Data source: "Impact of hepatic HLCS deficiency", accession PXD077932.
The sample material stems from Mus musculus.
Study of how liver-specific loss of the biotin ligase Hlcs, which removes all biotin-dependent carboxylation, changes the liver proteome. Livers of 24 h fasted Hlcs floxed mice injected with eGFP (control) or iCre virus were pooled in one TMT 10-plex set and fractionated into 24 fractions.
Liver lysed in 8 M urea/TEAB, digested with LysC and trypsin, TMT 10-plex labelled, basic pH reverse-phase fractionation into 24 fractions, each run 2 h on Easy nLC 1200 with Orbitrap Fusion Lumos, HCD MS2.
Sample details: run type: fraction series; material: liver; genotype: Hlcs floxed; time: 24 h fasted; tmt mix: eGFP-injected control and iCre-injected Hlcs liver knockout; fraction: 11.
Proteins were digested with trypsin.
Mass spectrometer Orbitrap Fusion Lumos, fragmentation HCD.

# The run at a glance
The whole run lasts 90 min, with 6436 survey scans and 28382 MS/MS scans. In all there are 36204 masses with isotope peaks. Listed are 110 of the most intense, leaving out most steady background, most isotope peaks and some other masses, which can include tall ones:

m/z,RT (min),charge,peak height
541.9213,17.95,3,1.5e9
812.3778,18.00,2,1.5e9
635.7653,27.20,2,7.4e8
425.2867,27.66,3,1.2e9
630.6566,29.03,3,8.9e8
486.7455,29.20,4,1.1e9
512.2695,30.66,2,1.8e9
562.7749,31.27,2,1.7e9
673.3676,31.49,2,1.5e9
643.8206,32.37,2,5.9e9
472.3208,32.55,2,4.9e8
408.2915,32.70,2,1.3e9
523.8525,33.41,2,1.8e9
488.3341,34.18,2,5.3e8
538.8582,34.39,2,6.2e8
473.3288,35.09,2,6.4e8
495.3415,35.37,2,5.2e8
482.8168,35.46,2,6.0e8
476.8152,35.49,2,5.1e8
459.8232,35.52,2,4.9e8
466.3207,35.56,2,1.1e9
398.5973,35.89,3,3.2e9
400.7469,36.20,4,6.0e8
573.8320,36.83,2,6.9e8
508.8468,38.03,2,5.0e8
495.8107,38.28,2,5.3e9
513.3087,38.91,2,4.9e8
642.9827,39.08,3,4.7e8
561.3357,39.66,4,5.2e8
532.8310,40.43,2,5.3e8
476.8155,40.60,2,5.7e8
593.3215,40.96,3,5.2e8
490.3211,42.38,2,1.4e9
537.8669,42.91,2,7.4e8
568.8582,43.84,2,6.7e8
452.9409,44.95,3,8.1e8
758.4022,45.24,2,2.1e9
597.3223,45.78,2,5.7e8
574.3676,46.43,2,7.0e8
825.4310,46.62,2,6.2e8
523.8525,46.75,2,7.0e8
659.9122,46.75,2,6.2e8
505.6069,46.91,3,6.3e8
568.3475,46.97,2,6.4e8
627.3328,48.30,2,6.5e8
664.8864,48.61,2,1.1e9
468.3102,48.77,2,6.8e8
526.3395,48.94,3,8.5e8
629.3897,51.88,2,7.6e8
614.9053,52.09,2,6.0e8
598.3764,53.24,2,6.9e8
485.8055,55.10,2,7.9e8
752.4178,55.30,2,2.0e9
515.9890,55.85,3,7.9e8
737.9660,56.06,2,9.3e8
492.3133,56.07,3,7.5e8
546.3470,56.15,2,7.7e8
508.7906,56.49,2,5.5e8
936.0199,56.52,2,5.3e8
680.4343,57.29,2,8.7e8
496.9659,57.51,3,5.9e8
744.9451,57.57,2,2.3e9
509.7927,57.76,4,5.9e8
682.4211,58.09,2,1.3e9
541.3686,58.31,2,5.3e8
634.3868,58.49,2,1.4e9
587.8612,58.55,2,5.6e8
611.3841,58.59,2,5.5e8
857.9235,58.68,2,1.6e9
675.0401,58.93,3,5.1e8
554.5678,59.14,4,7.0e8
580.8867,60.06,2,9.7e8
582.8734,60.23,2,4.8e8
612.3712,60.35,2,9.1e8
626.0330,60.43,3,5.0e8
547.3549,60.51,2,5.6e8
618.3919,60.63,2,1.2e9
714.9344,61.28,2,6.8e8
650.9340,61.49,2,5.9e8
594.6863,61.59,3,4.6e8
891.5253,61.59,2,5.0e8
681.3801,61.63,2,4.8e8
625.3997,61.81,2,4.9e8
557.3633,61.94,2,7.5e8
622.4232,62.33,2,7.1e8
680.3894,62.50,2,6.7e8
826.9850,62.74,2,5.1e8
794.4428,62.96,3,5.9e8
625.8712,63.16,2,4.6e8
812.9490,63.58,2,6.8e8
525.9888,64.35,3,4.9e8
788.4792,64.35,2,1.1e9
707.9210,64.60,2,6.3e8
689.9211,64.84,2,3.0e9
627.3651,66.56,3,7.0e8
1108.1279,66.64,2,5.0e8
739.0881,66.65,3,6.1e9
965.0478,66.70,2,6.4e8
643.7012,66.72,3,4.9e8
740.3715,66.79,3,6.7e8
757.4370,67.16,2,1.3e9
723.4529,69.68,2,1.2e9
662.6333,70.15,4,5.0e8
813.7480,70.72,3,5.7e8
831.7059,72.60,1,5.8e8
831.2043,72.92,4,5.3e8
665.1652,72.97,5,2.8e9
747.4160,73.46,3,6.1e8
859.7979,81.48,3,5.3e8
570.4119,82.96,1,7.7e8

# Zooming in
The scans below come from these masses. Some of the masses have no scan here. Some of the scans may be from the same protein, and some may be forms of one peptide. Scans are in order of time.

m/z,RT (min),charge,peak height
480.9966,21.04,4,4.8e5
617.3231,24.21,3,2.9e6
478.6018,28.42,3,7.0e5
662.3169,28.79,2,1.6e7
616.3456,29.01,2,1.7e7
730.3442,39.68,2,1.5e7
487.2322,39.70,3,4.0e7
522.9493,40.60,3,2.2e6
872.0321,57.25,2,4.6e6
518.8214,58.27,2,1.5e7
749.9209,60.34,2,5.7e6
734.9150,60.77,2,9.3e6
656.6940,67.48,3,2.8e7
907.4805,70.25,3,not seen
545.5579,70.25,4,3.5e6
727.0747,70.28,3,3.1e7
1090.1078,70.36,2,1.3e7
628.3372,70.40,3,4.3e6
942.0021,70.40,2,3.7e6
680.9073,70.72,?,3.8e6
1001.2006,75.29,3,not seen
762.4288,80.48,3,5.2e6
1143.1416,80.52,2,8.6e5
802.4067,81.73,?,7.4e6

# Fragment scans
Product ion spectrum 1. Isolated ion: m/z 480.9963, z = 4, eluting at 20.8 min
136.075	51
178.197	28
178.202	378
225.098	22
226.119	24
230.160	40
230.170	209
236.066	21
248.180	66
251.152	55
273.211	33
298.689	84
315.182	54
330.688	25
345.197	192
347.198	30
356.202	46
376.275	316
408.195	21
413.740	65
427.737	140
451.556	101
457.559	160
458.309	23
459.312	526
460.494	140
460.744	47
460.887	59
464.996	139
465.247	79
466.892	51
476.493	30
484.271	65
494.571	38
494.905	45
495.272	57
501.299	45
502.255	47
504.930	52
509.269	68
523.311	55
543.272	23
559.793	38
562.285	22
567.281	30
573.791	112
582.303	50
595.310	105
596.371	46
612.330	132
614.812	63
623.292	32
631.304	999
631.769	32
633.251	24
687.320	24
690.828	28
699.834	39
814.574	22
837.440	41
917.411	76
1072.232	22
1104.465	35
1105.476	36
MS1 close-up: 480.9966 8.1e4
ID: [+229.1629]-N[+0.9840]RQPQYEDHM[+15.9949]K[+229.1629]
Confidence: 0.99
Next best: none
Annotated peaks:
y1 +K[+229.1629]: 376.275
y2 +M[+15.9949]: 523.311
y3++ +H: 330.688
b1 +[+229.1629]-N[+0.9840]: 345.197
b2 +R: 501.299
b2++: 251.152
b3++ +Q: 315.182
b5++ +PQ: 427.737
b6++ +Y: 509.269
b7++ +E: 573.791
b8++ +D: 631.304
b9++ +H: 699.834
b9+++: 466.892
y2-CH4SO: 459.312
y3-CH4SO: 596.371
y3-CH4SO++: 298.689
b2-NH3: 484.271
b3-NH3: 612.330
b5-NH3: 837.440
b9-H2O++: 690.828
parent-CH4SO++++: 464.996
parent-H2O++++: 476.493
QP internal: 226.119
PQYED internal: 633.251
immonium Y: 136.075
intact tag: 230.170
parent-CH4SO++++ isotope: 465.247

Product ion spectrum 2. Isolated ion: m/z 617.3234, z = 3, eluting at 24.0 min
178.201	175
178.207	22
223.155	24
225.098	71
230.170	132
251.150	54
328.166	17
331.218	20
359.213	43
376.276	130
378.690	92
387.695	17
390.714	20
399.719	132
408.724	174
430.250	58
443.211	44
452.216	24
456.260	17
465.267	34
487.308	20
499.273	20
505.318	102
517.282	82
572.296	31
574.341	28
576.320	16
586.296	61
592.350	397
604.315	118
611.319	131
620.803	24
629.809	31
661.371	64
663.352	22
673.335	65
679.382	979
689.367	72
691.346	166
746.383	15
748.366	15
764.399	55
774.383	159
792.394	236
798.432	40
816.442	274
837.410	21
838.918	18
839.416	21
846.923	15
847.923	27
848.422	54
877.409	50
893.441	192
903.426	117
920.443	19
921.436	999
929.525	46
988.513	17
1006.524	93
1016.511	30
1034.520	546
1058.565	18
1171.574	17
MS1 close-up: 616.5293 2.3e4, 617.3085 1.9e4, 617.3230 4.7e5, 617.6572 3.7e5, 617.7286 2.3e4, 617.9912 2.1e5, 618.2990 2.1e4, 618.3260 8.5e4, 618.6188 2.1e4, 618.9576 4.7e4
ID: [+229.1629]-EASSSTELHSSEK[+229.1629]
Confidence: 0.99
Next best: none
Annotated peaks:
y1 +K[+229.1629]: 376.276
y2 +E: 505.318
y3 +S: 592.350
y4 +S: 679.382
y5 +H: 816.442
y5++: 408.724
y6 +L: 929.525
y6++: 465.267
y7 +E: 1058.565
y12++: 746.383
b1 +[+229.1629]-E: 359.213
b2 +A: 430.250
b3 +S: 517.282
b4 +S: 604.315
b5 +S: 691.346
b6 +T: 792.394
b7 +E: 921.436
b8 +L: 1034.520
b9 +H: 1171.574
b9++: 586.296
b10++ +S: 629.809
y2-H2O: 487.308
y3-H2O: 574.341
y4-H2O: 661.371
y5-H2O: 798.432
y5-H2O++: 399.719
y6-H2O++: 456.260
b3-H2O: 499.273
b6-H2O: 774.383
b7-H2O: 903.426
b8-H2O: 1016.511
b10-H2O++: 620.803
a1: 331.218
a4: 576.320
a5: 663.352
a6: 764.399
a7: 893.441
a8: 1006.524
parent-H2O+++: 611.319
LH-CO internal: 223.155
HS internal: 225.098
LH internal: 251.150
intact tag: 230.170

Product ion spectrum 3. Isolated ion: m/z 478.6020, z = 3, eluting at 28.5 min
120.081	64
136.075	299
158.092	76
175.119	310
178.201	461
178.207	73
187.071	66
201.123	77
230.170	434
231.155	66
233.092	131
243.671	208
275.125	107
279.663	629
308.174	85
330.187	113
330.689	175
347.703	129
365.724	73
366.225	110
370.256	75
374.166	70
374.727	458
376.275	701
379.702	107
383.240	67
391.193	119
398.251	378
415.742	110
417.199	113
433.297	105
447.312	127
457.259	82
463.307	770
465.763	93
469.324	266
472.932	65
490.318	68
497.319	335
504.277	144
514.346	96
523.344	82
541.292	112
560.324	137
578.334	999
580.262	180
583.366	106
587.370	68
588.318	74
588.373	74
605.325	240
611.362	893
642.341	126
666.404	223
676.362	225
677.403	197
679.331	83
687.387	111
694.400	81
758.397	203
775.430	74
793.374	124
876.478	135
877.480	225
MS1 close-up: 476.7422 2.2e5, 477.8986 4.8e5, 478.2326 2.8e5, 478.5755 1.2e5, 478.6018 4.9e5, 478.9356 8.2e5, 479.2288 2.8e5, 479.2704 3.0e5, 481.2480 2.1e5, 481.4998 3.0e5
ID: [+229.1629]-RGDTVATLSER
Confidence: 0.99
Next best: none
Annotated peaks:
y1 +R: 175.119
y3 +SE: 391.193
y4 +L: 504.277
y5 +T: 605.325
y6 +A: 676.362
y7 +V: 775.430
y8 +T: 876.478
b3++ +[+229.1629]-RGD: 279.663
b4++ +T: 330.187
b7++ +VAT: 465.763
y1-NH3: 158.092
y3-NH3: 374.166
y7-NH3: 758.397
y7-NH3++: 379.702
b3-NH3: 541.292
b4-NH3: 642.341
intact tag: 230.170

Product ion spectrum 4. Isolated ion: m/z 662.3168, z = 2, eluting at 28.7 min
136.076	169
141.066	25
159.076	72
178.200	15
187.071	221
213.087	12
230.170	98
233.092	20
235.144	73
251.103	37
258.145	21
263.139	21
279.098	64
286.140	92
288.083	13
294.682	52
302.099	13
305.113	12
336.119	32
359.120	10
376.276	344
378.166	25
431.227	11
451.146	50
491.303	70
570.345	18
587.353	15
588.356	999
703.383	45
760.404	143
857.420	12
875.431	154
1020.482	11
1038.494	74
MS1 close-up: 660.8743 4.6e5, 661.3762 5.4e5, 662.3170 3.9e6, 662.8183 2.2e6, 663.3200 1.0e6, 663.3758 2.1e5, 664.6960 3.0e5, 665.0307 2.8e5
ID: GEVYDGDPDK[+229.1629]
Confidence: 0.99
Next best: none
Annotated peaks:
y1 +K[+229.1629]: 376.276
y2 +D: 491.303
y3 +P: 588.356
y4 +D: 703.383
y5 +G: 760.404
y6 +D: 875.431
y7 +Y: 1038.494
b2 +GE: 187.071
b3 +V: 286.140
y3-H2O: 570.345
y6-H2O: 857.420
y7-H2O: 1020.482
a2: 159.076
a3: 258.145
DP internal: 213.087
VY-CO internal: 235.144
YD-CO internal: 251.103
VY internal: 263.139
YD internal: 279.098
DGD internal: 288.083
YDG internal: 336.119
VYD internal: 378.166
YDGD internal: 451.146
immonium Y: 136.076
intact tag: 230.170

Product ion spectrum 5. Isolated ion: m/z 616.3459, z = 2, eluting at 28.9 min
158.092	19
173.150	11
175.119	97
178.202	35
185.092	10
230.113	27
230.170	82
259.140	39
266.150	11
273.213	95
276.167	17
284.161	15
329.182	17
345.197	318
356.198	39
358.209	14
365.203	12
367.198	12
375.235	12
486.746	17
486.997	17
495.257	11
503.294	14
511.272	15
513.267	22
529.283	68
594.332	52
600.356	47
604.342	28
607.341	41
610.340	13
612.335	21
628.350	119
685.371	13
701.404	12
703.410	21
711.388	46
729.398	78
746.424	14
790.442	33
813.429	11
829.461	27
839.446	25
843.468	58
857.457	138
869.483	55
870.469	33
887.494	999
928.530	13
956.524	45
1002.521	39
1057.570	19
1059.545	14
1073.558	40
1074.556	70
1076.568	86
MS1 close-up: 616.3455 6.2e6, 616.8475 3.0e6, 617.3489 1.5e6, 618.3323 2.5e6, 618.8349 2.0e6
ID: [+229.1629]-DPSVTQVTR
Confidence: 0.99
Next best: none
Annotated peaks:
y1 +R: 175.119
y2 +T: 276.167
y3 +V: 375.235
y4 +Q: 503.294
y5 +T: 604.342
y6 +V: 703.410
y7 +S: 790.442
y8 +P: 887.494
b1 +[+229.1629]-D: 345.197
b3 +PS: 529.283
b4 +V: 628.350
b5 +T: 729.398
b6 +Q: 857.457
b7 +V: 956.524
b8 +T: 1057.570
y1-NH3: 158.092
y2-NH3: 259.140
y3-NH3: 358.209
y8-H2O: 869.483
y8-NH3: 870.469
b3-H2O: 511.272
b4-H2O: 610.340
b5-H2O: 711.388
b6-H2O: 839.446
a4: 600.356
a5: 701.404
a6: 829.461
a7: 928.530
parent-H2O++: 607.341
PS internal: 185.092
TQ internal: 230.113
PSV-H2O internal: 266.150
PSV internal: 284.161
VTQ internal: 329.182
PSVTQ internal: 513.267
PSVTQV internal: 612.335
intact tag: 230.170

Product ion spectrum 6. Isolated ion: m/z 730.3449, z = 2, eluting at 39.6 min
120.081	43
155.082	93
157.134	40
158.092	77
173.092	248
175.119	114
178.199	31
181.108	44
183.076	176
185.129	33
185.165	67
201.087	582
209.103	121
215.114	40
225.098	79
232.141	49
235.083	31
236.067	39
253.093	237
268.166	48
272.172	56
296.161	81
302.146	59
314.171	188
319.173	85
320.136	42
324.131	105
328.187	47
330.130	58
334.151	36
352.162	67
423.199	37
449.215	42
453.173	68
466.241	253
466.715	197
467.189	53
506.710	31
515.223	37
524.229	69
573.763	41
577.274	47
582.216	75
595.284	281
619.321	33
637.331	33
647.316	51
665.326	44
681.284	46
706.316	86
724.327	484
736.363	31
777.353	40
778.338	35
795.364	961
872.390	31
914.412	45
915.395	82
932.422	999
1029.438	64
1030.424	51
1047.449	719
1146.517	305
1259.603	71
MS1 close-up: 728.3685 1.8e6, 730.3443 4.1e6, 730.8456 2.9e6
ID: EALVDHAEEFSGR
Confidence: 0.99
Next best: none
Annotated peaks:
y1 +R: 175.119
y2 +G: 232.141
y3 +S: 319.173
y4 +F: 466.241
y5 +E: 595.284
y6 +E: 724.327
y7 +A: 795.364
y8 +H: 932.422
y8++: 466.715
y9 +D: 1047.449
y9++: 524.229
y10 +V: 1146.517
y10++: 573.763
y11 +L: 1259.603
b2 +EA: 201.087
b3 +L: 314.171
b6 +VDH: 665.326
b7 +A: 736.363
y1-NH3: 158.092
y2-NH3: 215.114
y3-NH3: 302.146
y4-NH3: 449.215
y5-H2O: 577.274
y6-H2O: 706.316
y7-H2O: 777.353
y7-NH3: 778.338
y8-H2O: 914.412
y8-NH3: 915.395
y9-H2O: 1029.438
y9-NH3: 1030.424
y9-H2O++: 515.223
b2-H2O: 183.076
b3-H2O: 296.161
b6-H2O: 647.316
a2: 173.092
a6: 637.331
AL-CO internal: 157.134
HA-CO internal: 181.108
AL internal: 185.129
HA internal: 209.103
DH-CO internal: 225.098
DH internal: 253.093
DHA internal: 324.131
LVD internal: 328.187
AEE internal: 330.130
VDH internal: 352.162
VDHA internal: 423.199
DHAE internal: 453.173
HAEE internal: 467.189
immonium F: 120.081

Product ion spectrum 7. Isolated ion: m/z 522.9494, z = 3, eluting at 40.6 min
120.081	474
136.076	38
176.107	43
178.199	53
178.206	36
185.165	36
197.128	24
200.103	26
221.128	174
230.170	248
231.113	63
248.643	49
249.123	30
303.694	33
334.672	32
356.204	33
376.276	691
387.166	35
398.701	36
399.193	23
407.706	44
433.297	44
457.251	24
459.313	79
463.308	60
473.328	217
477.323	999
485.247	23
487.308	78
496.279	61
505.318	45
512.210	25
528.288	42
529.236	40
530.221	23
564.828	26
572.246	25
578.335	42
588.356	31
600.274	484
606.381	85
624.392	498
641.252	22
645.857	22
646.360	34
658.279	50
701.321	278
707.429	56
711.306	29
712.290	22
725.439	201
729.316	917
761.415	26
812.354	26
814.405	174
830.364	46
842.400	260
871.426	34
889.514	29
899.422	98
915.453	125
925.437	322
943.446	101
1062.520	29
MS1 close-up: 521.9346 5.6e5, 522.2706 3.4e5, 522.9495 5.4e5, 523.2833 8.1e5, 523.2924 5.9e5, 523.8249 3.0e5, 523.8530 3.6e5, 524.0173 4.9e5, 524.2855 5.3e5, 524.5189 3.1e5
ID: AQREDELTFTK[+229.1629]
Confidence: 0.99
Next best: none
Annotated peaks:
y1 +K[+229.1629]: 376.276
y2 +T: 477.323
y3 +F: 624.392
y4 +T: 725.439
b2 +AQ: 200.103
b3 +R: 356.204
b4 +E: 485.247
b5 +D: 600.274
b6 +E: 729.316
b7 +L: 842.400
b8 +T: 943.446
y2-H2O: 459.313
y3-H2O: 606.381
y3-H2O++: 303.694
y4-H2O: 707.429
b6-H2O: 711.306
b6-NH3: 712.290
b8-H2O: 925.437
a4: 457.251
a6: 701.321
a7: 814.405
a8: 915.453
TF-CO internal: 221.128
TF-H2O internal: 231.113
TF internal: 249.123
QRED internal: 529.236
REDE internal: 530.221
immonium F: 120.081
intact tag: 230.170

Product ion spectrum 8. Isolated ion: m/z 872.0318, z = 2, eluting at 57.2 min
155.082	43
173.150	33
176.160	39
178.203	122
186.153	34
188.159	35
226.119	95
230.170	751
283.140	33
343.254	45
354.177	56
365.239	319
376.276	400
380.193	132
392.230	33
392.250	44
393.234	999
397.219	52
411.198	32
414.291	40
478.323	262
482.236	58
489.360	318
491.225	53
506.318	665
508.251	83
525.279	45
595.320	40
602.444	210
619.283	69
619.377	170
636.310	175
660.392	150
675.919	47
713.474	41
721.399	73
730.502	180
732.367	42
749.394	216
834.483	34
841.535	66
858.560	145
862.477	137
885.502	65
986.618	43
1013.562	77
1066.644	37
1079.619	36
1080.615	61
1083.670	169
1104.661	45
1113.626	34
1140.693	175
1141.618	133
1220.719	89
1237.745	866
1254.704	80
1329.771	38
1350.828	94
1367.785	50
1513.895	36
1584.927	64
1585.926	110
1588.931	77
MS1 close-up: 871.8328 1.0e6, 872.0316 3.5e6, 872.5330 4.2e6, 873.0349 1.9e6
ID: [+229.1629]-YLPGPQQQIIK[+229.1629]
Confidence: 0.99
Next best: none
Annotated peaks:
y1 +K[+229.1629]: 376.276
y2 +I: 489.360
y3 +I: 602.444
y4 +Q: 730.502
y5 +Q: 858.560
y6 +Q: 986.618
y7 +P: 1083.670
y8 +G: 1140.693
y9 +P: 1237.745
y9++: 619.377
y10 +L: 1350.828
y10++: 675.919
b1 +[+229.1629]-Y: 393.234
b2 +L: 506.318
b4 +PG: 660.392
b6 +PQ: 885.502
b7 +Q: 1013.562
b8 +Q: 1141.618
b9 +I: 1254.704
b10 +I: 1367.785
y4-NH3: 713.474
y5-NH3: 841.535
y7-NH3: 1066.644
y9-NH3: 1220.719
a1: 365.239
a2: 478.323
a8: 1113.626
PG internal: 155.082
PQ internal: 226.119
GPQ internal: 283.140
PQQ internal: 354.177
PGPQ internal: 380.193
GPQQ internal: 411.198
PQQQ internal: 482.236
PGPQQ internal: 508.251
PQQQI internal: 595.320
PGPQQQ internal: 636.310
intact tag: 230.170

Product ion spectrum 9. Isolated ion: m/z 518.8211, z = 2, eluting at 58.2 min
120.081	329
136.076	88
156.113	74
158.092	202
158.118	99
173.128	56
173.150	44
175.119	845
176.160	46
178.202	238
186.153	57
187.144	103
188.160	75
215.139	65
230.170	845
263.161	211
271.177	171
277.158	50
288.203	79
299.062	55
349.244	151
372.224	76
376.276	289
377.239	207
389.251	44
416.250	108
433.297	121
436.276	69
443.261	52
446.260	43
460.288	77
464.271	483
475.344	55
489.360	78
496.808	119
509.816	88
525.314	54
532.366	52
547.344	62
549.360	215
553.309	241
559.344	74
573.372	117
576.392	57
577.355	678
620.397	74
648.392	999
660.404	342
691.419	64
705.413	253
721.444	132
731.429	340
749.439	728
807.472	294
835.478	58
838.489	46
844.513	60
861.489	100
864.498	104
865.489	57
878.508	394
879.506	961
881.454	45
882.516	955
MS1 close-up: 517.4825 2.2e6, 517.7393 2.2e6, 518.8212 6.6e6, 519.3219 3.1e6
ID: [+229.1629]-FSIATLR
Confidence: 0.99
Next best: none
Annotated peaks:
y1 +R: 175.119
y2 +L: 288.203
y3 +T: 389.251
y4 +A: 460.288
y5 +I: 573.372
y6 +S: 660.404
b1 +[+229.1629]-F: 377.239
b2 +S: 464.271
b3 +I: 577.355
b4 +A: 648.392
b5 +T: 749.439
y1-NH3: 158.092
y2-NH3: 271.177
y3-NH3: 372.224
y4-NH3: 443.261
b2-H2O: 446.260
b3-H2O: 559.344
b5-H2O: 731.429
b6-H2O: 844.513
a1: 349.244
a2: 436.276
a3: 549.360
a4: 620.397
a5: 721.444
parent-H2O++: 509.816
TL-CO internal: 187.144
TL internal: 215.139
immonium F: 120.081
intact tag: 230.170

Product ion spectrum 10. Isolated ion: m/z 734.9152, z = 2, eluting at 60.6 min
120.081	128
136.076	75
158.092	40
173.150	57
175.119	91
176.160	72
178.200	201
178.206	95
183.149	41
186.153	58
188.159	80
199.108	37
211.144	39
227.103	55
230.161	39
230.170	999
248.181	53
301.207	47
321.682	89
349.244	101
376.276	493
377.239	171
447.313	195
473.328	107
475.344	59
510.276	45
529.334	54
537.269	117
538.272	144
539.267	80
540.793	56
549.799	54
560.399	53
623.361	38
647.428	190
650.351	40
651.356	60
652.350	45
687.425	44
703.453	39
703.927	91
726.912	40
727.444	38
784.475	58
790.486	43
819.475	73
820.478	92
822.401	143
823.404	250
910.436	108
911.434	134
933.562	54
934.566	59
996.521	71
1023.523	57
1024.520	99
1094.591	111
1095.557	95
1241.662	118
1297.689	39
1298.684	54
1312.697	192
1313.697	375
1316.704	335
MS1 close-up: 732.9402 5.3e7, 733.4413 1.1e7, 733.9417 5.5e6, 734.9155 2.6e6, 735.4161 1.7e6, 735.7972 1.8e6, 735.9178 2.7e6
ID: [+229.1629]-FC[+57.0215]LGDSLAK[+229.1629]
Confidence: 0.99
Next best: none
Annotated peaks:
y1 +K[+229.1629]: 376.276
y2 +A: 447.313
y3 +L: 560.399
y4 +S: 647.428
y6 +GD: 819.475
b1 +[+229.1629]-F: 377.239
b2 +C[+57.0215]: 537.269
b3 +L: 650.351
b5 +GD: 822.401
a1: 349.244
immonium F: 120.081
intact tag: 230.170

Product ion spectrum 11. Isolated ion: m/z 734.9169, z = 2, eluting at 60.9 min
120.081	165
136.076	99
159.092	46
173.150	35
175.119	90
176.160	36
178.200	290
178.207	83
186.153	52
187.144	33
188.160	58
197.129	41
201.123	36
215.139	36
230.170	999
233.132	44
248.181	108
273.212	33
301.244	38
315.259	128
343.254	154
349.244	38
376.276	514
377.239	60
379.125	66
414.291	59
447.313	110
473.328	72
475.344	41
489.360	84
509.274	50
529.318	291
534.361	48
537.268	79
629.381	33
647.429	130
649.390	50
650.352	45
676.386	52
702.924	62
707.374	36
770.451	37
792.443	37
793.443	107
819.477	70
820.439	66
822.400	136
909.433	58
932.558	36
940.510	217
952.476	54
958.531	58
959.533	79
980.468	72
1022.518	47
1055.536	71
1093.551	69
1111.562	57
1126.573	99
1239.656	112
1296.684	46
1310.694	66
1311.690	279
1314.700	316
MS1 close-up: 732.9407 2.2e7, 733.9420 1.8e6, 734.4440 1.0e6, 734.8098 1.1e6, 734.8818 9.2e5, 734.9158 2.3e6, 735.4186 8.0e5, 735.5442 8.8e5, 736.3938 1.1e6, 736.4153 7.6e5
Same precursor as scan 10 and at about the same time. The peaks in common include that scan's b1, b2, b3, b5, y1, y2, y4 and y6.
ID: [+229.1629]-FC[+57.0215]LGDSLAK[+229.1629]
Confidence: 0.98
Next best: none
Annotated peaks:
y1 +K[+229.1629]: 376.276
y2 +A: 447.313
y4 +SL: 647.429
y6 +GD: 819.477
y7 +L: 932.558
b1 +[+229.1629]-F: 377.239
b2 +C[+57.0215]: 537.268
b3 +L: 650.352
b4 +G: 707.374
b5 +D: 822.400
b6 +S: 909.433
b7 +L: 1022.518
b8 +A: 1093.551
a1: 349.244
a2: 509.274
immonium F: 120.081
intact tag: 230.170

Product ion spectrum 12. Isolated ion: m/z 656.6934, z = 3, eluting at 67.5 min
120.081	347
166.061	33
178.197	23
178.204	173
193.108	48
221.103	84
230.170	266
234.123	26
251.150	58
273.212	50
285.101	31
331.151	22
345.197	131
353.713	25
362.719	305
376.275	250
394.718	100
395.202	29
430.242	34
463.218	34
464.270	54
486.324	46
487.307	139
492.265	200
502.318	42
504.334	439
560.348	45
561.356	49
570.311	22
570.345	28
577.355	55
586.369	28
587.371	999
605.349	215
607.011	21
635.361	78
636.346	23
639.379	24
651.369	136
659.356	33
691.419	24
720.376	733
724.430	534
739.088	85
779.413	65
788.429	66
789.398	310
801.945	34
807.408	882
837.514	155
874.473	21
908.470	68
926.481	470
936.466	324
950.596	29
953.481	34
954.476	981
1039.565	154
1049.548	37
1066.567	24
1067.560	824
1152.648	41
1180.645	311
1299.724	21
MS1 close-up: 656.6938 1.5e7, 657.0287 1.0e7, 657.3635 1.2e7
ID: [+229.1629]-DFIDSFLIHM[+15.9949]QK[+229.1629]
Confidence: 0.99
Next best: none
Annotated peaks:
y1 +K[+229.1629]: 376.275
y2 +Q: 504.334
y3 +M[+15.9949]: 651.369
y4 +H: 788.429
y4++: 394.718
b1 +[+229.1629]-D: 345.197
b2 +F: 492.265
b3 +I: 605.349
b4 +D: 720.376
b5 +S: 807.408
b6 +F: 954.476
b7 +L: 1067.560
b8 +I: 1180.645
b9++ +H: 659.356
y2-H2O: 486.324
y2-NH3: 487.307
y3-CH4SO: 587.371
y4-CH4SO: 724.430
y4-CH4SO++: 362.719
y5-CH4SO: 837.514
y6-CH4SO: 950.596
y9-CH4SO: 1299.724
b5-H2O: 789.398
b6-H2O: 936.466
b7-H2O: 1049.548
a2: 464.270
a3: 577.355
a5: 779.413
a6: 926.481
a7: 1039.565
a8: 1152.648
parent-CH4SO+++: 635.361
IH internal: 251.150
HM[+15.9949] internal: 285.101
FIDS internal: 463.218
immonium F: 120.081
intact tag: 230.170

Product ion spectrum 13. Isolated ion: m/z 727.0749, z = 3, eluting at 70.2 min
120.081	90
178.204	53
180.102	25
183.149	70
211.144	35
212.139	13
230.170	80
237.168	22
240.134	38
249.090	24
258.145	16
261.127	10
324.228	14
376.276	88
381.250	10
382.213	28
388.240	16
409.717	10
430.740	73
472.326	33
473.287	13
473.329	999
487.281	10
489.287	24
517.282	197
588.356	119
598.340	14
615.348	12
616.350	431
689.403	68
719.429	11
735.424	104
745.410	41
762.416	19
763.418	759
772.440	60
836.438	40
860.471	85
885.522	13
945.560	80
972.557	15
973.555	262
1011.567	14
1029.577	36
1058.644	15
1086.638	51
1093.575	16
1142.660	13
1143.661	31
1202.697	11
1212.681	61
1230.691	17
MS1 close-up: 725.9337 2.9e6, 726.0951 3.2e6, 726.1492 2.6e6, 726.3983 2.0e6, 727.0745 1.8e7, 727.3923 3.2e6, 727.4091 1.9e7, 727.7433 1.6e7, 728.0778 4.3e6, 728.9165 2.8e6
ID: [+229.1629]-GTEVFPILGSLM[+15.9949]TDPK[+229.1629]
Confidence: 0.99
Next best: none
Annotated peaks:
y1 +K[+229.1629]: 376.276
y2 +P: 473.329
y2++: 237.168
y3 +D: 588.356
y4 +T: 689.403
y5 +M[+15.9949]: 836.438
y8 +GSL: 1093.575
b2 +[+229.1629]-GT: 388.240
b3 +E: 517.282
b4 +V: 616.350
b5 +F: 763.418
b6 +P: 860.471
b7 +I: 973.555
b8 +L: 1086.638
b9 +G: 1143.661
b10 +S: 1230.691
y5-CH4SO: 772.440
y5-H2O++: 409.717
y6-CH4SO: 885.522
y7-CH4SO: 972.557
y8-CH4SO: 1029.577
y9-CH4SO: 1142.660
b4-H2O: 598.340
b5-H2O: 745.410
b10-H2O: 1212.681
a3: 489.287
a5: 735.424
a7: 945.560
a8: 1058.644
a10: 1202.697
PI-CO internal: 183.149
PI internal: 211.144
LGS-H2O internal: 240.134
M[+15.9949]T internal: 249.090
LGS internal: 258.145
LM[+15.9949] internal: 261.127
PIL internal: 324.228
PILG internal: 381.250
immonium F: 120.081
intact tag: 230.170

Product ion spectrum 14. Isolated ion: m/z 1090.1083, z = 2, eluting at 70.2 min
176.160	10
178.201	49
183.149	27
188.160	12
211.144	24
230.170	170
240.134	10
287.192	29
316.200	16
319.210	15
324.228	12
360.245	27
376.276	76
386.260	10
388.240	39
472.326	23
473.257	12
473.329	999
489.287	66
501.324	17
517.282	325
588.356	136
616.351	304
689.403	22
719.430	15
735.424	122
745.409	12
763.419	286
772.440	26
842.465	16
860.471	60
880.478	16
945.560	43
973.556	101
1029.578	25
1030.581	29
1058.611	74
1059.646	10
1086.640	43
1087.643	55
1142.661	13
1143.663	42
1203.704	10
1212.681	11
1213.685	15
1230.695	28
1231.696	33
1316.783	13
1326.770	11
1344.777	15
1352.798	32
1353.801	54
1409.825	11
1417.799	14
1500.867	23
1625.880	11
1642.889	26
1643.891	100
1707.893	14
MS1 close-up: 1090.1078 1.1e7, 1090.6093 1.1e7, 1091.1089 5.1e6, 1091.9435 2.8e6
The same neutral mass as scan 13, in a different charge state and at about the same time. The peaks in common include scan 13's b7, b8, b9, b10, y1, y2, y3 and y4.
ID: [+229.1629]-GTEVFPILGSLM[+15.9949]TDPK[+229.1629]
Confidence: 0.99
Next best: none
Annotated peaks:
y1 +K[+229.1629]: 376.276
y2 +P: 473.329
y3 +D: 588.356
y4 +T: 689.403
b1 +[+229.1629]-G: 287.192
b2 +T: 388.240
b3 +E: 517.282
b4 +V: 616.351
b5 +F: 763.419
b6 +P: 860.471
b7 +I: 973.556
b8 +L: 1086.640
b9 +G: 1143.663
b10 +S: 1230.695
y5-CH4SO: 772.440
y8-CH4SO: 1029.578
y9-CH4SO: 1142.661
y11-CH4SO: 1352.798
b5-H2O: 745.409
b6-H2O: 842.465
b10-H2O: 1212.681
b14-CH4SO: 1642.889
a2: 360.245
a3: 489.287
a5: 735.424
a7: 945.560
PI-CO internal: 183.149
PI internal: 211.144
PIL internal: 324.228
intact tag: 230.170
y8-CH4SO isotope: 1030.581
b8 isotope: 1087.643
b10-H2O isotope: 1213.685
b10 isotope: 1231.696

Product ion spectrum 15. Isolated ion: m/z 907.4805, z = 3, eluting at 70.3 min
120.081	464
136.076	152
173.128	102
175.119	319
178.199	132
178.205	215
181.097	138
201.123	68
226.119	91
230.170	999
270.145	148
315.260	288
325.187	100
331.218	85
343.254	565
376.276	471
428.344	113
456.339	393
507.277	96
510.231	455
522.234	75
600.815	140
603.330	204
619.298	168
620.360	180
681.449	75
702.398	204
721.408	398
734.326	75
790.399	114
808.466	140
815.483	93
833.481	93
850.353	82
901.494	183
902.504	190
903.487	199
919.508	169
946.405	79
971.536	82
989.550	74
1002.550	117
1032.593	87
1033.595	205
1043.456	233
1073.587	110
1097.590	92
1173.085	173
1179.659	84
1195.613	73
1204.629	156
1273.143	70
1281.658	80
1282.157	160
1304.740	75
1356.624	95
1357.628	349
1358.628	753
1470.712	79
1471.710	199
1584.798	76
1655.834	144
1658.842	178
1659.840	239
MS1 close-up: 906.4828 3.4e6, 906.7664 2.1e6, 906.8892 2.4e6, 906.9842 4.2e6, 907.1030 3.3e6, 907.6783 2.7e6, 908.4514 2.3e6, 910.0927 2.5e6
ID: [+229.1629]-TASNVISSIVFGDRFNYEDK[+229.1629]
Confidence: 0.90
Next best: none
Annotated peaks:
y1 +K[+229.1629]: 376.276
y7++: 600.815
y19++: 1195.613
b1 +[+229.1629]-T: 331.218
b4 +ASN: 603.330
b5 +V: 702.398
b6 +I: 815.483
b8 +SS: 989.550
b19++: 1173.085
b8-H2O: 971.536
b15-H2O++: 903.487
immonium F: 120.081
immonium Y: 136.076
intact tag: 230.170

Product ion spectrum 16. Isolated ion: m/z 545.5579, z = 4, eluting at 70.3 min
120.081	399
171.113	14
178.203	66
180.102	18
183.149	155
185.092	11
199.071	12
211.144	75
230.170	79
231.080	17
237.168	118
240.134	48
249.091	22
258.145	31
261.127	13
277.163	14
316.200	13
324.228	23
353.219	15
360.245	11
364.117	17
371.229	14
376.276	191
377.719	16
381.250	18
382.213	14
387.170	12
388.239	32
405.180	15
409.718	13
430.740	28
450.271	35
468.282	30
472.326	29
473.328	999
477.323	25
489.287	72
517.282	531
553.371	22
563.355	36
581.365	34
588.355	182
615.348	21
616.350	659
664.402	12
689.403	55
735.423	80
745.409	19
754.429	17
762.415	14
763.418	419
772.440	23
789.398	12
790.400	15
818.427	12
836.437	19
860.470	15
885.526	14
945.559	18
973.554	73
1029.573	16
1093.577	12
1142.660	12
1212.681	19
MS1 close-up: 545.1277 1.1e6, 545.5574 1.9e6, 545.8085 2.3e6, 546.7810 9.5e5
The same neutral mass as scan 13, at another charge and at about the same time. The peaks in common include scan 13's b7, y1, y2, y2++, y3, y4, y5 and y8.
ID: [+229.1629]-GTEVFPILGSLM[+15.9949]TDPK[+229.1629]
Confidence: 0.99
Next best: none
Annotated peaks:
y1 +K[+229.1629]: 376.276
y2 +P: 473.328
y2++: 237.168
y3 +D: 588.355
y4 +T: 689.403
y5 +M[+15.9949]: 836.437
y8 +GSL: 1093.577
b2 +[+229.1629]-GT: 388.239
b3 +E: 517.282
b4 +V: 616.350
b5 +F: 763.418
b6 +P: 860.470
b7 +I: 973.554
y5-CH4SO: 772.440
y5-H2O: 818.427
y5-H2O++: 409.718
y6-CH4SO: 885.526
y8-CH4SO: 1029.573
y9-CH4SO: 1142.660
b5-H2O: 745.409
b10-H2O: 1212.681
a2: 360.245
a3: 489.287
a5: 735.423
a7: 945.559
LG internal: 171.113
PI-CO internal: 183.149
PI internal: 211.144
M[+15.9949]T-H2O internal: 231.080
LGS-H2O internal: 240.134
M[+15.9949]T internal: 249.091
LGS internal: 258.145
LM[+15.9949] internal: 261.127
PIL internal: 324.228
M[+15.9949]TD internal: 364.117
ILGS internal: 371.229
PILG internal: 381.250
GSLM[+15.9949] internal: 405.180
PILGS internal: 468.282
PILGSL internal: 581.365
immonium F: 120.081
intact tag: 230.170

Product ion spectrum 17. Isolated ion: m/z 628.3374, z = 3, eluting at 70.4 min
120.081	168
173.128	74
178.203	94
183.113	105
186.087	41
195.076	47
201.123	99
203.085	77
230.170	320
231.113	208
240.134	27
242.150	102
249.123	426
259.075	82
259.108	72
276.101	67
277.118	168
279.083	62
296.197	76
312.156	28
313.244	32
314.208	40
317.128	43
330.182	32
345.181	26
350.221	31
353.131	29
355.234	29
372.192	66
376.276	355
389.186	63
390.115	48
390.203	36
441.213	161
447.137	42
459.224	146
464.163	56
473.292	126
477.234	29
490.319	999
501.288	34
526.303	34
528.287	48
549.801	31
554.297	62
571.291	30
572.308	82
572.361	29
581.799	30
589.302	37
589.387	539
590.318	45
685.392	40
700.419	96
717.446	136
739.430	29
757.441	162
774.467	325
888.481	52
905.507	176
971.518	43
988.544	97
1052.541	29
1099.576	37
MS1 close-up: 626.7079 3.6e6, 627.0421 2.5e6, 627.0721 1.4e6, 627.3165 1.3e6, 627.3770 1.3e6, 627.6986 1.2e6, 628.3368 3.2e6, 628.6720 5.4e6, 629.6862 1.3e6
ID: EFLSLLQM[+15.9949]MGQVNK[+229.1629]
Confidence: 0.98
Next best: none
Annotated peaks:
y1 +K[+229.1629]: 376.276
y2 +N: 490.319
y3 +V: 589.387
y4 +Q: 717.446
y5 +G: 774.467
y6 +M: 905.507
y7 +M[+15.9949]: 1052.541
b2 +EF: 277.118
b3 +L: 390.203
b4 +S: 477.234
b5 +L: 590.318
y2-NH3: 473.292
y3-NH3: 572.361
y4-NH3: 700.419
y5-NH3: 757.441
y6-NH3: 888.481
y7-CH4SO: 988.544
b2-H2O: 259.108
b3-H2O: 372.192
b4-H2O: 459.224
b5-H2O: 572.308
b6-H2O: 685.392
a2: 249.123
LS-CO internal: 173.128
LS-H2O internal: 183.113
GQ internal: 186.087
LS internal: 201.123
LQ internal: 242.150
QM[+15.9949] internal: 276.101
M[+15.9949]M internal: 279.083
LSL-H2O internal: 296.197
LSL internal: 314.208
MGQ internal: 317.128
LLQ internal: 355.234
LQM[+15.9949] internal: 389.186
QM[+15.9949]MG internal: 464.163
immonium F: 120.081
intact tag: 230.170

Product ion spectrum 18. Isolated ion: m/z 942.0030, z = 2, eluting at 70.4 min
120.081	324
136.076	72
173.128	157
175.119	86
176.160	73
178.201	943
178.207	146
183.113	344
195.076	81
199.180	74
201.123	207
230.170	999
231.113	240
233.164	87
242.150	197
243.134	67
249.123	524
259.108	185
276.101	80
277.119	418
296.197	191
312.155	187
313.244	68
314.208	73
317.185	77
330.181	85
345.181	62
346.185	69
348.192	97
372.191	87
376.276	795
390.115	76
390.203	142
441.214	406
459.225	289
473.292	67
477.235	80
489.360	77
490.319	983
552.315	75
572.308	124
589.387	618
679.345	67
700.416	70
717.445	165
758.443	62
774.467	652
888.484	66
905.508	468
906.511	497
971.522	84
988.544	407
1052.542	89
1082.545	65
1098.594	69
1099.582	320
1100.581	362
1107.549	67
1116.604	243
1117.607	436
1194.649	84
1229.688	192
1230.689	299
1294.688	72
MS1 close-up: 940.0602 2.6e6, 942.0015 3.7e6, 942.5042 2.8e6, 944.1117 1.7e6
Same neutral mass as scan 17, in a different charge state and at about the same time. Shared peaks include that scan's b4, y1, y2, y3, y4, y5, y6 and y7.
ID: EFLSLLQM[+15.9949]MGQVNK[+229.1629]
Confidence: 0.99
Next best: none
Annotated peaks:
y1 +K[+229.1629]: 376.276
y2 +N: 490.319
y3 +V: 589.387
y4 +Q: 717.445
y5 +G: 774.467
y6 +M: 905.508
y7 +M[+15.9949]: 1052.542
b2 +EF: 277.119
b3 +L: 390.203
b4 +S: 477.235
y2-NH3: 473.292
y4-NH3: 700.416
y6-NH3: 888.484
y7-CH4SO: 988.544
y8-CH4SO: 1116.604
y9-CH4SO: 1229.688
b2-H2O: 259.108
b3-H2O: 372.191
b4-H2O: 459.225
b5-H2O: 572.308
a2: 249.123
LS-CO internal: 173.128
LS-H2O internal: 183.113
LS internal: 201.123
LQ internal: 242.150
QM[+15.9949] internal: 276.101
LSL-H2O internal: 296.197
LSL internal: 314.208
FLS-H2O internal: 330.181
FLS internal: 348.192
immonium F: 120.081
intact tag: 230.170
y6 isotope: 906.511

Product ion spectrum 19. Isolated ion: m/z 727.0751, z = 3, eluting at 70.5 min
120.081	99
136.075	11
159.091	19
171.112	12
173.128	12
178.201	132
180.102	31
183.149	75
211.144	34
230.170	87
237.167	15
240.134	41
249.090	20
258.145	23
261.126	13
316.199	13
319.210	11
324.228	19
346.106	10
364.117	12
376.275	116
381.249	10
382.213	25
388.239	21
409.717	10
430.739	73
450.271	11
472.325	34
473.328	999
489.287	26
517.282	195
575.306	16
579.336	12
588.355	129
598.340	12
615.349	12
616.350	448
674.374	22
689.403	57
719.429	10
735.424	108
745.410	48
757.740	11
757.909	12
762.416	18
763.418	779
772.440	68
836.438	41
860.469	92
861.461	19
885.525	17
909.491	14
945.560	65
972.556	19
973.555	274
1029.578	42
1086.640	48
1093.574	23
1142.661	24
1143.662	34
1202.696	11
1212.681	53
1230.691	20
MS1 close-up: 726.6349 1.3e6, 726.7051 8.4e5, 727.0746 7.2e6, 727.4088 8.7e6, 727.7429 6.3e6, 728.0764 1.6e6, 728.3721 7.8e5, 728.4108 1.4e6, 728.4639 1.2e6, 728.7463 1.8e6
The same precursor as scan 13 and at about the same time. The peaks in common include scan 13's b10, y1, y2, y2++, y3, y4, y5 and y8.
ID: [+229.1629]-GTEVFPILGSLM[+15.9949]TDPK[+229.1629]
Confidence: 0.99
Next best: none
Annotated peaks:
y1 +K[+229.1629]: 376.275
y2 +P: 473.328
y2++: 237.167
y3 +D: 588.355
y4 +T: 689.403
y5 +M[+15.9949]: 836.438
y8 +GSL: 1093.574
b2 +[+229.1629]-GT: 388.239
b3 +E: 517.282
b4 +V: 616.350
b5 +F: 763.418
b6 +P: 860.469
b7 +I: 973.555
b8 +L: 1086.640
b9 +G: 1143.662
b10 +S: 1230.691
y5-CH4SO: 772.440
y5-H2O++: 409.717
y6-CH4SO: 885.525
y7-CH4SO: 972.556
y8-CH4SO: 1029.578
y9-CH4SO: 1142.661
b4-H2O: 598.340
b5-H2O: 745.410
b10-H2O: 1212.681
a3: 489.287
a5: 735.424
a7: 945.560
a10: 1202.696
LG internal: 171.112
PI-CO internal: 183.149
PI internal: 211.144
LGS-H2O internal: 240.134
M[+15.9949]T internal: 249.090
LGS internal: 258.145
LM[+15.9949] internal: 261.126
PIL internal: 324.228
M[+15.9949]TD-H2O internal: 346.106
M[+15.9949]TD internal: 364.117
PILG internal: 381.249
immonium F: 120.081
intact tag: 230.170

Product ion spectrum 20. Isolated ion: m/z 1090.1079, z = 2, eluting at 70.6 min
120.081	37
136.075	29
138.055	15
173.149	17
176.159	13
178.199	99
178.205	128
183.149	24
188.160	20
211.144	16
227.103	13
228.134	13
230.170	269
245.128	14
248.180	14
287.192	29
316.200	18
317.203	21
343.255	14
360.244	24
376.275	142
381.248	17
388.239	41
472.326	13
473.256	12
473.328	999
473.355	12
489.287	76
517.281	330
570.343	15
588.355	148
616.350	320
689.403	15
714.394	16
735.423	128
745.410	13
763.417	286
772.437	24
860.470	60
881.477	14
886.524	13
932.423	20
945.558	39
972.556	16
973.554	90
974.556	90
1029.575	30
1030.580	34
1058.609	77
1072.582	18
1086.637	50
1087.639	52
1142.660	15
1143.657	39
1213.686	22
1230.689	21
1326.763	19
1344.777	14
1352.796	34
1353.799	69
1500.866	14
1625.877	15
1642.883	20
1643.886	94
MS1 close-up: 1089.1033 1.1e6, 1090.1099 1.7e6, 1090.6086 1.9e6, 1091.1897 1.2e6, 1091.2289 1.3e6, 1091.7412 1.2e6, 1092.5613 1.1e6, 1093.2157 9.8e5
The same precursor as scan 14 and at about the same time. Shared peaks include scan 14's b7, b8, b9, b10, y1, y2, y3 and y4.
ID: [+229.1629]-GTEVFPILGSLM[+15.9949]TDPK[+229.1629]
Confidence: 0.99
Next best: none
Annotated peaks:
y1 +K[+229.1629]: 376.275
y2 +P: 473.328
y3 +D: 588.355
y4 +T: 689.403
b1 +[+229.1629]-G: 287.192
b2 +T: 388.239
b3 +E: 517.281
b4 +V: 616.350
b5 +F: 763.417
b6 +P: 860.470
b7 +I: 973.554
b8 +L: 1086.637
b9 +G: 1143.657
b10 +S: 1230.689
y3-H2O: 570.343
y5-CH4SO: 772.437
y7-CH4SO: 972.556
y8-CH4SO: 1029.575
y9-CH4SO: 1142.660
y11-CH4SO: 1352.796
b5-H2O: 745.410
b14-CH4SO: 1642.883
a2: 360.244
a3: 489.287
a5: 735.423
a7: 945.558
PI-CO internal: 183.149
PI internal: 211.144
FP internal: 245.128
PILG internal: 381.248
immonium F: 120.081
intact tag: 230.170
b7 isotope: 974.556
y8-CH4SO isotope: 1030.580
b8 isotope: 1087.639

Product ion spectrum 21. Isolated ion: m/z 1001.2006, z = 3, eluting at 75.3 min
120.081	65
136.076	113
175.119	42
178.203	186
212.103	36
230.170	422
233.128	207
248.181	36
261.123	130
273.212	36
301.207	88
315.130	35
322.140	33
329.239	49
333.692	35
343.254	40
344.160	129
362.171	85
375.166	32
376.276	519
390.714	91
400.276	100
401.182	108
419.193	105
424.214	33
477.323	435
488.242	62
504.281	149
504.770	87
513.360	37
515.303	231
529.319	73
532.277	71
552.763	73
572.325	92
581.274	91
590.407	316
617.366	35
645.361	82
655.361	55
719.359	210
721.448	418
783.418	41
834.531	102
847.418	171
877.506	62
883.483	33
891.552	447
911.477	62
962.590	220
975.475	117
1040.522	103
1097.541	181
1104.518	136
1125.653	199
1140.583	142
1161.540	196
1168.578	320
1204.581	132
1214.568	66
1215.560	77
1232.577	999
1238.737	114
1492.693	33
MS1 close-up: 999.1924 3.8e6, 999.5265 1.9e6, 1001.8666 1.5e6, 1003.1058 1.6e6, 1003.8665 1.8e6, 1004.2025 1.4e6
ID: [+229.1629]-AVDGM[+15.9949]QQEGAPYTGILYAGIMLTK[+229.1629]
Confidence: 0.99
Next best: none
Annotated peaks:
y1 +K[+229.1629]: 376.276
y2 +T: 477.323
y3 +L: 590.407
y4 +M: 721.448
y5 +I: 834.531
y6 +G: 891.552
y7 +A: 962.590
y8 +Y: 1125.653
y9 +L: 1238.737
b1 +[+229.1629]-A: 301.207
b2 +V: 400.276
b3 +D: 515.303
b4 +G: 572.325
b5 +M[+15.9949]: 719.359
b6 +Q: 847.418
b7 +Q: 975.475
b8 +E: 1104.518
b9 +G: 1161.540
b10 +A: 1232.577
b12 +PY: 1492.693
b5-CH4SO: 655.361
b6-CH4SO: 783.418
b7-CH4SO: 911.477
b8-CH4SO: 1040.522
b9-CH4SO: 1097.541
b10-CH4SO: 1168.578
b10-H2O: 1214.568
b10-NH3: 1215.560
a1: 273.212
a10: 1204.581
PY-CO internal: 233.128
PY internal: 261.123
QEG internal: 315.130
YTG internal: 322.140
PYT-H2O internal: 344.160
PYT internal: 362.171
PYTG internal: 419.193
PYTGI internal: 532.277
PYTGIL internal: 645.361
immonium Y: 136.076
intact tag: 230.170

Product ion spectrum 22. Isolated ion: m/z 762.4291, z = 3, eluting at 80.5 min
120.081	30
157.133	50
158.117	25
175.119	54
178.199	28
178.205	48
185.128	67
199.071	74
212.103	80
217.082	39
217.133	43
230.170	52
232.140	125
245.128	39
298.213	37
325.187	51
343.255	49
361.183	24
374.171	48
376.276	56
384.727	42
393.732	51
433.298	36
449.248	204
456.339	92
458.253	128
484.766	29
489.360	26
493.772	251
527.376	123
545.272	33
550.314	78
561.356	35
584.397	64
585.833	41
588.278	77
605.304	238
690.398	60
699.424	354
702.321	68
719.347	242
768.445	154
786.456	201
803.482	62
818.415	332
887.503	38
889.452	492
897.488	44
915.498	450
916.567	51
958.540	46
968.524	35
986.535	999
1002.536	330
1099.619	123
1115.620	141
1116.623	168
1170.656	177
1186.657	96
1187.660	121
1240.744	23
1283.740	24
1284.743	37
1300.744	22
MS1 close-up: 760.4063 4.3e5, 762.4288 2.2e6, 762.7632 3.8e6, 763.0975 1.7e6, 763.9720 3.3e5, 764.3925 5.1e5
ID: [+229.1629]-LLAGDSEALALLAVNPFEGR
Confidence: 0.99
Next best: none
Annotated peaks:
y1 +R: 175.119
y2 +G: 232.140
y3 +E: 361.183
y5 +PF: 605.304
y6 +N: 719.347
y7 +V: 818.415
y8 +A: 889.452
y9 +L: 1002.536
y10 +L: 1115.620
y11 +A: 1186.657
b1 +[+229.1629]-L: 343.255
b2 +L: 456.339
b3 +A: 527.376
b4 +G: 584.397
b5 +D: 699.424
b6 +S: 786.456
b7 +E: 915.498
b8 +A: 986.535
b9 +L: 1099.619
b10 +A: 1170.656
b11 +L: 1283.740
y5-NH3: 588.278
y6-NH3: 702.321
b6-H2O: 768.445
b7-H2O: 897.488
b8-H2O: 968.524
a7: 887.503
a8: 958.540
LA-CO internal: 157.133
LA internal: 185.128
SE-H2O internal: 199.071
NP internal: 212.103
SE internal: 217.082
PF-CO internal: 217.133
PF internal: 245.128
LAL internal: 298.213
PFE internal: 374.171
immonium F: 120.081
intact tag: 230.170
y10 isotope: 1116.623
y11 isotope: 1187.660
b11 isotope: 1284.743

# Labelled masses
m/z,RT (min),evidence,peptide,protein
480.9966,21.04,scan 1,[+229.1629]-N[+0.9840]RQPQYEDHM[+15.9949]K[+229.1629],Cyp2a12
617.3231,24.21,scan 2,[+229.1629]-EASSSTELHSSEK[+229.1629],Plcg1
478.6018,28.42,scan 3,[+229.1629]-RGDTVATLSER,Gart
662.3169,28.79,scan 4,GEVYDGDPDK[+229.1629],Timm44
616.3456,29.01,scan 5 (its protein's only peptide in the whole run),[+229.1629]-DPSVTQVTR,Scamp1 (rests on one peptide)
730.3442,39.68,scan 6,EALVDHAEEFSGR,Cyp2a12
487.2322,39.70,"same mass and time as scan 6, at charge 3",EALVDHAEEFSGR,Cyp2a12
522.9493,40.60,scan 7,AQREDELTFTK[+229.1629],Plcg1
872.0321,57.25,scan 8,[+229.1629]-YLPGPQQQIIK[+229.1629],Cyp2a12
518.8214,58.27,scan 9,[+229.1629]-FSIATLR,Cyp2a12 (or a close relative)
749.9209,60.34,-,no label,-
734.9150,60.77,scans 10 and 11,[+229.1629]-FC[+57.0215]LGDSLAK[+229.1629],Cyp2a12
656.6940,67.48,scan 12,[+229.1629]-DFIDSFLIHM[+15.9949]QK[+229.1629],Cyp2a12
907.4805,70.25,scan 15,[+229.1629]-TASNVISSIVFGDRFNYEDK[+229.1629],Cyp2a12
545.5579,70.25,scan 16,[+229.1629]-GTEVFPILGSLM[+15.9949]TDPK[+229.1629],Cyp2a12
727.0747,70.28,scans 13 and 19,[+229.1629]-GTEVFPILGSLM[+15.9949]TDPK[+229.1629],Cyp2a12
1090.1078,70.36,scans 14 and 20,[+229.1629]-GTEVFPILGSLM[+15.9949]TDPK[+229.1629],Cyp2a12
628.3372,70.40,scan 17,EFLSLLQM[+15.9949]MGQVNK[+229.1629],Cyp2a12
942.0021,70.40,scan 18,EFLSLLQM[+15.9949]MGQVNK[+229.1629],Cyp2a12
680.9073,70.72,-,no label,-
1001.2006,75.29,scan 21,[+229.1629]-AVDGM[+15.9949]QQEGAPYTGILYAGIMLTK[+229.1629],Gart
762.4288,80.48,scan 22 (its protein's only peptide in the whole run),[+229.1629]-LLAGDSEALALLAVNPFEGR,Lmf1 (rests on one peptide)
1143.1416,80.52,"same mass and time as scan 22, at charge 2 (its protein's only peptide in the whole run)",[+229.1629]-LLAGDSEALALLAVNPFEGR,Lmf1 (rests on one peptide)
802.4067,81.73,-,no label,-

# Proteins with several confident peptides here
- Scans 1, 6, 8, 9, 10, 11, 12, 13, 14, 15, 16, 17, 18, 19 and 20: 9 peptides of Cytochrome P450 2A12 (Cyp2a12, P56593). These scans cover residues 88-100, 129-135, 176-209, 228-238, 265-276, 336-346, 386-401 and 436-444 of its 492 residues. 1 of the peptides could also come from a close relative.
- Scans 2 and 7: 2 peptides of 1-phosphatidylinositol 4,5-bisphosphate phosphodiesterase gamma-1 (Plcg1, Q62077). These scans cover residues 537-549 and 804-814 of its 1302 residues.
- Scans 3 and 21: 2 peptides of Trifunctional purine biosynthetic protein adenosine-3 (Gart, Q64737). These scans cover residues 258-281 and 965-975 of its 1010 residues.